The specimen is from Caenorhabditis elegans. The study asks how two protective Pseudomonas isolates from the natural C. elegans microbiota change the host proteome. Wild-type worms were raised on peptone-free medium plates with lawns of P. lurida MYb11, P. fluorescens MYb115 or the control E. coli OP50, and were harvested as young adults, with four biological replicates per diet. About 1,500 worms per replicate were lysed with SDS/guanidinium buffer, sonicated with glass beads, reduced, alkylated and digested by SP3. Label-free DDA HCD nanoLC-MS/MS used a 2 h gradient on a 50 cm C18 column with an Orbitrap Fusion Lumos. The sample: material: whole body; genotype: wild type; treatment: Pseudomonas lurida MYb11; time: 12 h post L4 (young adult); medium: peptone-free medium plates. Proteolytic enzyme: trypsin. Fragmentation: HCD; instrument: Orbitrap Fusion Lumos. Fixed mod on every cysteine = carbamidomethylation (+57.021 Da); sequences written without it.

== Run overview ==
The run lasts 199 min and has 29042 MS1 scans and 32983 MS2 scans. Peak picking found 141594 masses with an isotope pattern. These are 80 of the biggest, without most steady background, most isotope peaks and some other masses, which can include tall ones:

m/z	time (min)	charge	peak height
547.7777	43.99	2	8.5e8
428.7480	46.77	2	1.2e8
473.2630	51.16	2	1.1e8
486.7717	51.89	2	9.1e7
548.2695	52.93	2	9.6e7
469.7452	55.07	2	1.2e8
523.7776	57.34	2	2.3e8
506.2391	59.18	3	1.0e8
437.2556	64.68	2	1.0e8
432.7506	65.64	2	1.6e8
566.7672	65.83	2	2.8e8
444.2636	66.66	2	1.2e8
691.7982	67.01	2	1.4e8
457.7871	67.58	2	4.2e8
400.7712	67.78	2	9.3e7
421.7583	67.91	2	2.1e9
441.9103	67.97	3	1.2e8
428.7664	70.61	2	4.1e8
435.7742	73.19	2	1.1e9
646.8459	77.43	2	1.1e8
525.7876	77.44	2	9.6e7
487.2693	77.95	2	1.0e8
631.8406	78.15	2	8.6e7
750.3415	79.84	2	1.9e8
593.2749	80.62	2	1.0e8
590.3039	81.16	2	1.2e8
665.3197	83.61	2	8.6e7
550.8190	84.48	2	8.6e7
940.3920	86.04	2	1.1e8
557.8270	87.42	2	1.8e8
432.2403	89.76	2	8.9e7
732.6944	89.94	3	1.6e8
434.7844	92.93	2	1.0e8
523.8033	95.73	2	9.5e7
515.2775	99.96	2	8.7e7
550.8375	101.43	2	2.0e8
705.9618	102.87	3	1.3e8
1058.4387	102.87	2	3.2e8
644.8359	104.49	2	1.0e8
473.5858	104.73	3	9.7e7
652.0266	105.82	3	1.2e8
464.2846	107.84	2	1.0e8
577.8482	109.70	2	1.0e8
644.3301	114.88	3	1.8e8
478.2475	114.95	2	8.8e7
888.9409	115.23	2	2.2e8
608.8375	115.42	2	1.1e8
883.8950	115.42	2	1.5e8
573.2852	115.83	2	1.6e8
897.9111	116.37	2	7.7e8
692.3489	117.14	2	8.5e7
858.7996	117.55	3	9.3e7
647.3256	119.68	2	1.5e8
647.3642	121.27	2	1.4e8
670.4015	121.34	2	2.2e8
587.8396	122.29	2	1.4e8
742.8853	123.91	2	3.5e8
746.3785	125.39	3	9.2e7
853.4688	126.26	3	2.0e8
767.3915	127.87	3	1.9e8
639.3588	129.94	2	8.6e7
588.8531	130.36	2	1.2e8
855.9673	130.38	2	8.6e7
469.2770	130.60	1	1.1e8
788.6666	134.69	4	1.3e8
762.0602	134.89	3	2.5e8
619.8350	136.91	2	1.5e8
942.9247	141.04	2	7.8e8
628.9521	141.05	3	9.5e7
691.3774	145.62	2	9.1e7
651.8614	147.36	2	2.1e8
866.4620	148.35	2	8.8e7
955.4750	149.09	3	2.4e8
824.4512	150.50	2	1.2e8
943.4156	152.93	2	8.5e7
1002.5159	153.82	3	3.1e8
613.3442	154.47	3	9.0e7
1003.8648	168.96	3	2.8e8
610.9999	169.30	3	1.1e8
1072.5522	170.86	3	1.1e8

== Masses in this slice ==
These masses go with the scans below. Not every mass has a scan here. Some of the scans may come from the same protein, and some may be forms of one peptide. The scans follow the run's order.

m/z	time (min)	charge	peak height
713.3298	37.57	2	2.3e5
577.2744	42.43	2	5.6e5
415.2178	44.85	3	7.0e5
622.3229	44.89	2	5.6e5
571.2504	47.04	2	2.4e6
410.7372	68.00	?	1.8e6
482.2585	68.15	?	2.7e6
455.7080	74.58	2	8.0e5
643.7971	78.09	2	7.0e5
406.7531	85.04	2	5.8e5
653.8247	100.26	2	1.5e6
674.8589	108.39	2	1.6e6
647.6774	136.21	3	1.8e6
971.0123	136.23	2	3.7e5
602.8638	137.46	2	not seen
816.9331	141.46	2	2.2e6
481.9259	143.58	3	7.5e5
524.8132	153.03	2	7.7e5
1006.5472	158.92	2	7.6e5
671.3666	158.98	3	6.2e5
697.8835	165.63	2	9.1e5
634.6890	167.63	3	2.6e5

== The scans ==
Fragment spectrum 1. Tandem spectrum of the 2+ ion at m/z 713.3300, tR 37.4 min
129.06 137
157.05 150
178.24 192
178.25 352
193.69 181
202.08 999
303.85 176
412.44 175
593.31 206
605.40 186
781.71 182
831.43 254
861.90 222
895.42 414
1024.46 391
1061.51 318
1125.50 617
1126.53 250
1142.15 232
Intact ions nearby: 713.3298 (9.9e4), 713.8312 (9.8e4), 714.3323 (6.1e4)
Assignment: SNVTESQSGEM(ox)LK (strong, 90%)
Source protein: Importin N-terminal domain-containing protein (imb-1, Q9BIB8)
Explained peaks: 202.08: b2; 593.31: y5; 831.43: y8-CH4SO; 895.42: y8; 1024.46: y9; 1061.51: y10-CH4SO; 1125.50: y10

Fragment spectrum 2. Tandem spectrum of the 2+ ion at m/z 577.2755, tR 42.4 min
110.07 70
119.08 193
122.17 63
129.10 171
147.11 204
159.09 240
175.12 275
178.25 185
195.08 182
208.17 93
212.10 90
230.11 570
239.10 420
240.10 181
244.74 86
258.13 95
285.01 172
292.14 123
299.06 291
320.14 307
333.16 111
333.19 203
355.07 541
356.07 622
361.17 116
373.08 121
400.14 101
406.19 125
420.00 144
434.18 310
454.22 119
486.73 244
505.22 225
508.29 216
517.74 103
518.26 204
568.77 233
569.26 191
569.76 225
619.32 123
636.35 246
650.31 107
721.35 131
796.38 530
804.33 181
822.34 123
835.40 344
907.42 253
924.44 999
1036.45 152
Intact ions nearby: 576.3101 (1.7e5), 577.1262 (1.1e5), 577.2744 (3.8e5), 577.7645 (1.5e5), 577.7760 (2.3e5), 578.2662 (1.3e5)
Assignment: TQQCQSFVR (very strong, 99%)
Source protein: Importin N-terminal domain-containing protein (imb-1, Q9BIB8)
Explained peaks: 175.12: y1; 212.10: b2-H2O; 230.11: b2; 454.22: y7-NH3++; 508.29: y4; 517.74: y8-H2O++; 568.77: precursor-NH3++; 619.32: y5-NH3; 636.35: y5; 796.38: y6; 907.42: y7-NH3; 924.44: y7

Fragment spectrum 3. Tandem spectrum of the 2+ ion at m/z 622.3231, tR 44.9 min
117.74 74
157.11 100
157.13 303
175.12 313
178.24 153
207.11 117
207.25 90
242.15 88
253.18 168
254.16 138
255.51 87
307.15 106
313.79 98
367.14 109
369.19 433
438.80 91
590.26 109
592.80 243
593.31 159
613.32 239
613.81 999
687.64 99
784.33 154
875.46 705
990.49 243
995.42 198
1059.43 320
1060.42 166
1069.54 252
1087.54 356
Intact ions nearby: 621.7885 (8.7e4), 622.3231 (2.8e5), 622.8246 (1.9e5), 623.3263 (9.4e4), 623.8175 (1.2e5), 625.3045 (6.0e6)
Assignment: RPDSVLGNTER (strong, 90%)
Source protein: Prolyl 4-hydroxylase subunit alpha-1 (dpy-18, Q10576)
Explained peaks: 157.11: y1-H2O; 175.12: y1; 254.16: b2; 369.19: b3; 613.32: precursor-H2O++; 613.81: precursor-NH3++; 875.46: y8; 990.49: y9; 1087.54: y10

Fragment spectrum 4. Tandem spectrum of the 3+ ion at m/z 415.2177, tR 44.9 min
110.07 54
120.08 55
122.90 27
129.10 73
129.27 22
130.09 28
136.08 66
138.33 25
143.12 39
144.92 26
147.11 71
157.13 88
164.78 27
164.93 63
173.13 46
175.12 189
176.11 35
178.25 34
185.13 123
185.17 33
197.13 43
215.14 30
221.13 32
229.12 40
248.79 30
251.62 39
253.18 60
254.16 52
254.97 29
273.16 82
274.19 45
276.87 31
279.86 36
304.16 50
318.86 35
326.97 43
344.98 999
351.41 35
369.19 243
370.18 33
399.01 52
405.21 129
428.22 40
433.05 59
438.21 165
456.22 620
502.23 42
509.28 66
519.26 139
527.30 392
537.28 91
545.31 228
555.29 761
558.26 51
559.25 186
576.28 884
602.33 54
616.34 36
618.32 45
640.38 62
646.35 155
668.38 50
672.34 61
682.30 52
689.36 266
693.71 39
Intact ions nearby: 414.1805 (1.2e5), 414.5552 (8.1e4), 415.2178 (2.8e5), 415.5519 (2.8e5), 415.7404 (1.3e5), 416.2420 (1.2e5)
The same neutral mass as scan 3, at another charge and at about the same time. Recurring here: scan 3's b2, b3 and y1.
Assignment: RPDSVLGNTER (very strong, 99%)
Source protein: Prolyl 4-hydroxylase subunit alpha-1 (dpy-18, Q10576)
Explained peaks: 175.12: y1; 251.62: y4-NH3++; 254.16: b2; 304.16: y2; 369.19: b3; 405.21: y3; 428.22: a4; 438.21: b4-H2O; 456.22: b4; 502.23: y4-NH3; 519.26: y4; 527.30: a5; 537.28: b5-H2O; 555.29: b5; 558.26: y5-H2O; 559.25: y5-NH3; 576.28: y5; 640.38: a6; 668.38: b6; 672.34: y6-NH3; 689.36: y6

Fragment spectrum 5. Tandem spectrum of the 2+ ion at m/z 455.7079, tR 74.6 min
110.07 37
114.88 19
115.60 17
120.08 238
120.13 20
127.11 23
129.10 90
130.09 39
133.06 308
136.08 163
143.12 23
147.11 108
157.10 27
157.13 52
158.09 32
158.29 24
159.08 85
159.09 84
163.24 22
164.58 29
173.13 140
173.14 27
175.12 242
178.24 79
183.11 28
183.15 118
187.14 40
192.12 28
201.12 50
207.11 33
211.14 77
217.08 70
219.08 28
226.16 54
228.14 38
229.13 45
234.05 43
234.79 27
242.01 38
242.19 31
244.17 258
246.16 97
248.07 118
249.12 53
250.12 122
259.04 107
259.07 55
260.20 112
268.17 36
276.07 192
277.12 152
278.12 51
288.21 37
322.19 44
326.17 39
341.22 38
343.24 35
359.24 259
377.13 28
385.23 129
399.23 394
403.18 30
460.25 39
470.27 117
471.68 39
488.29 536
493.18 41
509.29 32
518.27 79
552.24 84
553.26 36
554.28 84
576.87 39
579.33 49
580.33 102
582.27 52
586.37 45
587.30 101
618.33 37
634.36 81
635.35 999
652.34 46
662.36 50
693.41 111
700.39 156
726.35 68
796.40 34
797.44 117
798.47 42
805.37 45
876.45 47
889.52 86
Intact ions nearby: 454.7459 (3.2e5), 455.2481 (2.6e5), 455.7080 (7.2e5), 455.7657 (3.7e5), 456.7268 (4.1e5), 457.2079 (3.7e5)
Assignment: DCFEIAR (strong, 90%)
Source protein: Prolyl 4-hydroxylase subunit alpha-1 (dpy-18, Q10576)
Explained peaks: 120.08: Imm-F; 158.09: y1-NH3; 175.12: y1; 229.13: y2-NH3; 246.16: y2; 248.07: a2; 276.07: b2; 359.24: y3; 470.27: y4-H2O; 488.29: y4; 618.33: y5-NH3; 635.35: y5

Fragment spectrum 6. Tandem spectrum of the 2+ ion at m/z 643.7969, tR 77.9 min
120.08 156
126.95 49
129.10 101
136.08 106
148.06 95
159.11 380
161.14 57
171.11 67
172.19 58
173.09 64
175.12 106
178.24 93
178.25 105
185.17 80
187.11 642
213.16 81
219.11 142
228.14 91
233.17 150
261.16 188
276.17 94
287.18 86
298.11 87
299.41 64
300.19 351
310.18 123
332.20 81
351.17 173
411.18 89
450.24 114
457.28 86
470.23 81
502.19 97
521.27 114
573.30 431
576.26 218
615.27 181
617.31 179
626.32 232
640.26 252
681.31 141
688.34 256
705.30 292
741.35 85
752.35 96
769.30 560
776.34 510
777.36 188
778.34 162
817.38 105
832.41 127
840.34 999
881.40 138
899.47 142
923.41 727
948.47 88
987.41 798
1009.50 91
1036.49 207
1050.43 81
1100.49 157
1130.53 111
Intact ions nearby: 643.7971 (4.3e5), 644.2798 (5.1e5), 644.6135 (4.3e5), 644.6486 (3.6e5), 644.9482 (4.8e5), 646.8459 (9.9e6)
Assignment: SVIFAECSM(ox)AR (very strong, 99%)
Source protein: Strictosidine synthase conserved region domain-containing protein (CELE_F57C2.5, O62265)
Explained peaks: 120.08: Imm-F; 159.11: a2; 175.12: y1; 187.11: b2; 300.19: b3; 576.26: y5-CH4SO; 640.26: y5; 705.30: y6-CH4SO; 769.30: y6; 776.34: y7-CH4SO; 840.34: y7; 923.41: y8-CH4SO; 987.41: y8; 1036.49: y9-CH4SO; 1100.49: y9
Probable co-eluting peptide: GFCHLYSGQEACAVGM(ox)K, charge 3, m/z 644.28; its peaks: 351.17: y3; 450.24: y4; 502.19: b4; 615.27: b5; 681.31: y6; 778.34: b6

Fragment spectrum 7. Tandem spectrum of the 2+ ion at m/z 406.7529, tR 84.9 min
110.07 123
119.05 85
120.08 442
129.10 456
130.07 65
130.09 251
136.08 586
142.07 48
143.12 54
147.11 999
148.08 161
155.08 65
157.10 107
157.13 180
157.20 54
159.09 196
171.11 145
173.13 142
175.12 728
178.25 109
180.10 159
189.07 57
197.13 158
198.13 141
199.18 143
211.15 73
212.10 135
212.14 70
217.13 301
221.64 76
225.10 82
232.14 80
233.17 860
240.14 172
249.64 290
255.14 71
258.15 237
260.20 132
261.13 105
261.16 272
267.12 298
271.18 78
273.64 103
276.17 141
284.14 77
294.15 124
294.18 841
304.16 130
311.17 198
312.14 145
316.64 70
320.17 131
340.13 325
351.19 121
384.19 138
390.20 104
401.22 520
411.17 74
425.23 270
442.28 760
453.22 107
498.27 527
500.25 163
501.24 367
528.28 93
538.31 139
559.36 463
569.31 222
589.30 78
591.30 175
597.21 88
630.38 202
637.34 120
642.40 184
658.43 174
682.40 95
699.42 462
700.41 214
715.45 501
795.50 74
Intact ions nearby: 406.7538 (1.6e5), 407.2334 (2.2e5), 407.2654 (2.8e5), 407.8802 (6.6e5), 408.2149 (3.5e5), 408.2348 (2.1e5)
Assignment: LGSLPGIR (strong, 95%)
Source protein: Strictosidine synthase conserved region domain-containing protein (CELE_F57C2.5, O62265)
Explained peaks: 143.12: a2; 171.11: b2; 175.12: y1; 221.64: y4++; 240.14: b3-H2O; 258.15: b3; 271.18: y2-NH3; 442.28: y4; 642.40: y6; 682.40: y7-NH3; 699.42: y7

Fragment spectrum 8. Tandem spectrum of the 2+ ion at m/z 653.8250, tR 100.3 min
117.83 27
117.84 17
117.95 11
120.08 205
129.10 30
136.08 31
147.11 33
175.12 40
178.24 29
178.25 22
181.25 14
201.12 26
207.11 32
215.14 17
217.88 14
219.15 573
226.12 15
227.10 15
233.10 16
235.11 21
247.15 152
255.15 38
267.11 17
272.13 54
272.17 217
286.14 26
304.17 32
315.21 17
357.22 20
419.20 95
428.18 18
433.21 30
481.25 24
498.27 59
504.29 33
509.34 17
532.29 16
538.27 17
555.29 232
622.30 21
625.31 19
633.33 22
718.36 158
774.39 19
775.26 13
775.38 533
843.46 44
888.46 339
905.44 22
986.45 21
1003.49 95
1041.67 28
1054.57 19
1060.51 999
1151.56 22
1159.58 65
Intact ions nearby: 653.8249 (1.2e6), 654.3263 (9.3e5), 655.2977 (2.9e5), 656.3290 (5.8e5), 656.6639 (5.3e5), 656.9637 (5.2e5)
Assignment: FVGDLGYGPEPR (very strong, 99%)
Source protein: Prolyl 4-hydroxylase subunit alpha-1 (dpy-18, Q10576)
Explained peaks: 120.08: Imm-F; 136.08: Imm-Y; 175.12: y1; 219.15: a2; 227.10: int(PE); 247.15: b2; 255.15: y2-NH3; 272.13: int(VGD); 272.17: y2; 286.14: int(GDL); 304.17: b3; 419.20: b4; 498.27: y4; 538.27: y5-NH3; 555.29: y5; 718.36: y6; 775.38: y7; 888.46: y8; 1003.49: y9; 1060.51: y10; 1159.58: y11

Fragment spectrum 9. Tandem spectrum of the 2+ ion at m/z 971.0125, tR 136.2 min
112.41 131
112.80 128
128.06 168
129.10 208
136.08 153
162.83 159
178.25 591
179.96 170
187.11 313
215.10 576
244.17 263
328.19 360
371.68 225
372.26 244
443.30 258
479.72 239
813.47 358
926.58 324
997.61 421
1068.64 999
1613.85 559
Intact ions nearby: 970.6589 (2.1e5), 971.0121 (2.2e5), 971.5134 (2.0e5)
Assignment: DVISDDEVAAIQELAKPK (very strong, 99%)
Source protein: Prolyl 4-hydroxylase subunit alpha-1 (dpy-18, Q10576)
Explained peaks: 129.10: y1-H2O; 187.11: a2; 215.10: b2; 244.17: y2; 328.19: b3; 372.26: y3; 443.30: y4; 813.47: y7; 926.58: y8; 997.61: y9; 1068.64: y10; 1613.85: y15

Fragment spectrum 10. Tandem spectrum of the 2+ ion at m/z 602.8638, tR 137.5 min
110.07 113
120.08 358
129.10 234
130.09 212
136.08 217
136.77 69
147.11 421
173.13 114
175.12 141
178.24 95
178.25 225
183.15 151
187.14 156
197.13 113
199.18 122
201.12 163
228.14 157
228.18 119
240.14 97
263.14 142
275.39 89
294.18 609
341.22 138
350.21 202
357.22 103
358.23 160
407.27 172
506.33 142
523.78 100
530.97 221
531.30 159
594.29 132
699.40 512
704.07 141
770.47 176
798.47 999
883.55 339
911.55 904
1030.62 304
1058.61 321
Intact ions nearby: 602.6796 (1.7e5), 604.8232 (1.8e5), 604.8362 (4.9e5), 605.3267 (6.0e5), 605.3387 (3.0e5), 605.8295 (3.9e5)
Assignment: RFNPLAVLFK (strong, 90%)
Source protein: Prolyl 4-hydroxylase subunit alpha-1 (dpy-18, Q10576)
Explained peaks: 120.08: Imm-F; 129.10: y1-H2O; 130.09: y1-NH3; 147.11: y1; 294.18: y2; 350.21: b6++; 407.27: y3; 506.33: y4; 699.40: b6; 798.47: b7; 911.55: b8; 1058.61: b9

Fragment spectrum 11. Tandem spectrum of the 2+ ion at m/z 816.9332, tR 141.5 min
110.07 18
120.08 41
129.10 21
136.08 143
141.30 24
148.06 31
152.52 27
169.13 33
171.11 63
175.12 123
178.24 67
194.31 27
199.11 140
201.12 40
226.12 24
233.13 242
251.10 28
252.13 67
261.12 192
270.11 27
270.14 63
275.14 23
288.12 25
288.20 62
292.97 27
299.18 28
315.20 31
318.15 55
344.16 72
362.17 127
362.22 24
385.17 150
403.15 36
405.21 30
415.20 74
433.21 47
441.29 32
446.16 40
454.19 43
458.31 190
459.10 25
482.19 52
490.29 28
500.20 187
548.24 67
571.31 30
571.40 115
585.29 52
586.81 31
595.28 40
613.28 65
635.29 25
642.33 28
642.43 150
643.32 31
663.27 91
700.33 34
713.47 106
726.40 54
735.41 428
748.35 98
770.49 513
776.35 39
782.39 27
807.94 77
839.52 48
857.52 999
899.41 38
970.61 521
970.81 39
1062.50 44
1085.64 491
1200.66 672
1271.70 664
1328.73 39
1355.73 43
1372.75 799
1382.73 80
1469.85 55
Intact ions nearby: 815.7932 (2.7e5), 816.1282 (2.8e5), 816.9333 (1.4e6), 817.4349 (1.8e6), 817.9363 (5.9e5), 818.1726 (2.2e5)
Assignment: YPTADDLSGAAIGLLR (very strong, 99%)
Source protein: Prolyl 4-hydroxylase subunit alpha-1 (dpy-18, Q10576)
Explained peaks: 136.08: Imm-Y; 171.11: int(IG); 175.12: y1; 199.11: int(PT); 201.12: int(LS); 233.13: a2; 252.13: int(PTA-H2O); 261.12: b2; 270.11: int(TAD-H2O); 270.14: int(PTA); 288.12: int(TAD); 288.20: y2; 344.16: b3-H2O; 362.17: b3; 385.17: int(PTAD); 403.15: int(TADD); 405.21: a4; 415.20: b4-H2O; 433.21: b4; 441.29: y4-NH3; 458.31: y4; 500.20: int(PTADD); 548.24: b5; 571.40: y5; 613.28: int(PTADDL); 642.43: y6; 663.27: b6; 713.47: y7; 726.40: y15-H2O++; 735.41: y15++; 748.35: a7; 770.49: y8; 776.35: b7; 807.94: precursor-H2O++; 839.52: y9-H2O; 857.52: y9; 970.61: y10; 1085.64: y11; 1200.66: y12; 1271.70: y13; 1355.73: y14-NH3; 1372.75: y14

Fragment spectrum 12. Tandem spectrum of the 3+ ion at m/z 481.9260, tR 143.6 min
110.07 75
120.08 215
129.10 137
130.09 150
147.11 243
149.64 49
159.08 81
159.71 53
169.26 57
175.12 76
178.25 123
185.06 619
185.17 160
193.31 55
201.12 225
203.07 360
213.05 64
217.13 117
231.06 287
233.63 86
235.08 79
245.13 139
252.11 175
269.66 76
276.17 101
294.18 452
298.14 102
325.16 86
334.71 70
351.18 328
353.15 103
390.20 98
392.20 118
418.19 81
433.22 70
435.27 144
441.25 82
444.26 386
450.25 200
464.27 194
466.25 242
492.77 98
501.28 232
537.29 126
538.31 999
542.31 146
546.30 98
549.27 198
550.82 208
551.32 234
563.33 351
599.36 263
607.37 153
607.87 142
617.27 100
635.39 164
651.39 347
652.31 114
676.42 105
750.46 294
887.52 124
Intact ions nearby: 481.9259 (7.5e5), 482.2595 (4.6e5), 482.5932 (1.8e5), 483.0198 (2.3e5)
Assignment: DDIVNHVIPFFK (very strong, 99%)
Source protein: Importin N-terminal domain-containing protein (imb-1, Q9BIB8)
Explained peaks: 110.07: Imm-H; 120.08: Imm-F; 129.10: y1-H2O; 130.09: y1-NH3; 147.11: y1; 203.07: a2; 217.13: int(PF-CO); 231.06: b2; 245.13: int(PF); 252.11: int(NH); 269.66: y4++; 294.18: y2; 351.18: int(VNH); 392.20: int(PFF); 441.25: y3; 444.26: y7++; 450.25: int(VNHV); 464.27: int(IVNH); 492.77: y8-NH3++; 501.28: y8++; 538.31: y4; 542.31: y9-NH3++; 550.82: y9++; 551.32: y9++ 13C; 651.39: y5; 750.46: y6; 887.52: y7

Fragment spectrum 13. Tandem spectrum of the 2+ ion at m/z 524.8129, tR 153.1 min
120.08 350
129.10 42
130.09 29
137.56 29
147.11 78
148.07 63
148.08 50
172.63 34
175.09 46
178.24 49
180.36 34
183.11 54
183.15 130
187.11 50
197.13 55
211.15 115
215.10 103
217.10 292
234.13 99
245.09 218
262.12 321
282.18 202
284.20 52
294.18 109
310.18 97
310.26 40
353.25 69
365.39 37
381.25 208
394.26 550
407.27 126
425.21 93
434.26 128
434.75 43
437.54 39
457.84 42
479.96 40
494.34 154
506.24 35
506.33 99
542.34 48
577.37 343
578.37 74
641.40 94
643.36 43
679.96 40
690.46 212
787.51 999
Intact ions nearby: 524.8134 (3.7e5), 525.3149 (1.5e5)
Against scan 10, the neutral mass is about 156.10 Da lighter. The peaks in common include that scan's y1, y2, y3 and y4.
Assignment: FNPLAVLFK (very strong, 99%)
Source protein: Prolyl 4-hydroxylase subunit alpha-1 (dpy-18, Q10576)
Explained peaks: 120.08: Imm-F; 129.10: y1-H2O; 130.09: y1-NH3; 147.11: y1; 183.15: int(PL-CO); 211.15: int(PL); 234.13: a2; 245.09: b2-NH3; 262.12: b2; 282.18: int(PLA); 284.20: int(LAV); 294.18: y2; 381.25: int(PLAV); 394.26: y7++; 407.27: y3; 494.34: int(PLAVL); 506.33: y4; 577.37: y5; 641.40: int(PLAVLF); 690.46: y6; 787.51: y7

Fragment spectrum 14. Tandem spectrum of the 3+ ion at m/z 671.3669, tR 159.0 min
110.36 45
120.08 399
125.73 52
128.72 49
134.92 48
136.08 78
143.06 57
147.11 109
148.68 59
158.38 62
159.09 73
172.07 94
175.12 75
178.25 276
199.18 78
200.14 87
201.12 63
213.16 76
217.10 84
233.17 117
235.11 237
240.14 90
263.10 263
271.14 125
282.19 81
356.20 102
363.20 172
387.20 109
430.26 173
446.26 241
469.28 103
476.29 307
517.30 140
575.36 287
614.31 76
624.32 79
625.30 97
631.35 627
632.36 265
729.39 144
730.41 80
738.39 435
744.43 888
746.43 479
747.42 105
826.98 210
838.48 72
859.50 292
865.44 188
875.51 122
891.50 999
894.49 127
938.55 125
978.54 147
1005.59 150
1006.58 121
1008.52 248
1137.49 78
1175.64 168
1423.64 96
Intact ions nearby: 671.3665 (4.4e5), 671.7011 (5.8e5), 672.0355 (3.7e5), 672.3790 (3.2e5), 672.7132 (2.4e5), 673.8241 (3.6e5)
Assignment: FDPPPALVGNLFINAGLEK (very strong, 99%)
Source protein: Strictosidine synthase conserved region domain-containing protein (CELE_F57C2.5, O62265)
Explained peaks: 120.08: Imm-F; 147.11: y1; 172.07: int(GN); 213.16: int(LV); 235.11: a2; 263.10: b2; 271.14: int(VGN); 356.20: int(INAG); 363.20: int(PPPA); 446.26: y4; 476.29: int(PPPAL); 517.30: y5; 575.36: int(PPPALV); 625.30: b6; 631.35: y6; 738.39: b7; 744.43: y7; 826.98: y16++; 875.51: y17++; 891.50: y8; 894.49: b9; 1008.52: b10; 1175.64: y11

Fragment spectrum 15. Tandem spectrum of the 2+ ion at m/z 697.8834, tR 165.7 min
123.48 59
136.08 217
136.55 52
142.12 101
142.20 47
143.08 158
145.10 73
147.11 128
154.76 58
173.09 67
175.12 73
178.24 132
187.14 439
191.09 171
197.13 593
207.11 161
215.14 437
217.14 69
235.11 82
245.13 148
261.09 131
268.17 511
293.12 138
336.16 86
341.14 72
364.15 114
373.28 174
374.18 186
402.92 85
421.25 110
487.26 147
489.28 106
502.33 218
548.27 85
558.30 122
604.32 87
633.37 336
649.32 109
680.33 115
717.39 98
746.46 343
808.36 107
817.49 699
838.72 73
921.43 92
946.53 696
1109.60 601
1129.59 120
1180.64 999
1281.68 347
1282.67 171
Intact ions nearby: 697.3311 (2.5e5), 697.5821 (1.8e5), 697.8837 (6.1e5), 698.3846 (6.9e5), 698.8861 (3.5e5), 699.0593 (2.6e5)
Assignment: ITAYEALMELIK (very strong, 99%)
Source protein: Importin N-terminal domain-containing protein (imb-1, Q9BIB8)
Explained peaks: 136.08: Imm-Y; 145.10: int(TA-CO); 147.11: y1; 173.09: int(TA); 187.14: a2; 197.13: b2-H2O; 207.11: int(AY-CO); 215.14: b2; 235.11: int(AY); 261.09: int(ME); 268.17: b3-H2O; 293.12: int(YE); 336.16: int(TAY); 364.15: int(AYE); 373.28: y3; 374.18: int(LME); 487.26: int(LMEL); 502.33: y4; 633.37: y5; 649.32: b6; 746.46: y6; 817.49: y7; 946.53: y8; 1109.60: y9; 1180.64: y10; 1281.68: y11

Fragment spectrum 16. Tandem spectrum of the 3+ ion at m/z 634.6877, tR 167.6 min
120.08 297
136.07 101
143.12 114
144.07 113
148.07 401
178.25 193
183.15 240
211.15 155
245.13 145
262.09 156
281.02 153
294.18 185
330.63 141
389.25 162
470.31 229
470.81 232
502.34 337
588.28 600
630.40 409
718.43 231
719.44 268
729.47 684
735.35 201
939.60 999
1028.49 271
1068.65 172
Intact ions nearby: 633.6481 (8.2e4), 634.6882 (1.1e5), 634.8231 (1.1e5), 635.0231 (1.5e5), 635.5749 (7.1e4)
Assignment: NM(ox)INVFVEPIVQLITR (very strong, 99%)
Source protein: Importin N-terminal domain-containing protein (imb-1, Q9BIB8)
Explained peaks: 120.08: Imm-F; 183.15: int(PI-CO); 211.15: int(PI); 262.09: b2; 389.25: y3; 470.31: y8++; 470.81: y8++ 13C; 502.34: y4; 588.28: b5; 630.40: y5; 729.47: y6; 735.35: b6; 939.60: y8; 1068.65: y9

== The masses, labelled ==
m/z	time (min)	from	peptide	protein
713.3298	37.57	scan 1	SNVTESQSGEM(ox)LK	imb-1
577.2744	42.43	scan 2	TQQCQSFVR	imb-1
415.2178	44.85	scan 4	RPDSVLGNTER	dpy-18
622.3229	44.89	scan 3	RPDSVLGNTER	dpy-18
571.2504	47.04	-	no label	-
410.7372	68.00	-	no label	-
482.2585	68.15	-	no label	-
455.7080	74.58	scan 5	DCFEIAR	dpy-18
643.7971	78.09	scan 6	SVIFAECSM(ox)AR	Strictosidine synthase conserved region domain-containing protein (O62265)
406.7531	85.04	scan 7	LGSLPGIR	Strictosidine synthase conserved region domain-containing protein (O62265)
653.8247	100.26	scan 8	FVGDLGYGPEPR	dpy-18
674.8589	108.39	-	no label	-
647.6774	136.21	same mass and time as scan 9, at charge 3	DVISDDEVAAIQELAKPK	dpy-18
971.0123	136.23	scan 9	DVISDDEVAAIQELAKPK	dpy-18
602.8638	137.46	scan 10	RFNPLAVLFK	dpy-18
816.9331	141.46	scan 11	YPTADDLSGAAIGLLR	dpy-18
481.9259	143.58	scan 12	DDIVNHVIPFFK	imb-1
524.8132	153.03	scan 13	FNPLAVLFK	dpy-18
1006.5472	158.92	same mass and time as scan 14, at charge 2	FDPPPALVGNLFINAGLEK	Strictosidine synthase conserved region domain-containing protein (O62265)
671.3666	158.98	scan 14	FDPPPALVGNLFINAGLEK	Strictosidine synthase conserved region domain-containing protein (O62265)
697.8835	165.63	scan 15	ITAYEALMELIK	imb-1
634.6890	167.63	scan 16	NM(ox)INVFVEPIVQLITR	imb-1

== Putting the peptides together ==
- Scans 1, 2, 12, 15 and 16: 5 peptides of Importin N-terminal domain-containing protein (imb-1, Q9BIB8). These scans cover residues 52-60, 141-153, 368-379, 534-545 and 799-814 of its 896 residues.
- Scans 3, 4, 5, 8, 9, 10, 11 and 13: 7 peptides of Prolyl 4-hydroxylase subunit alpha-1 (dpy-18, Q10576). These scans cover residues 120-135, 165-171, 272-282, 325-352 and 531-542 of its 559 residues.
- Scans 6, 7 and 14: 3 peptides of Strictosidine synthase conserved region domain-containing protein (CELE_F57C2.5, O62265). These scans cover residues 40-58, 247-257 and 309-316 of its 391 residues.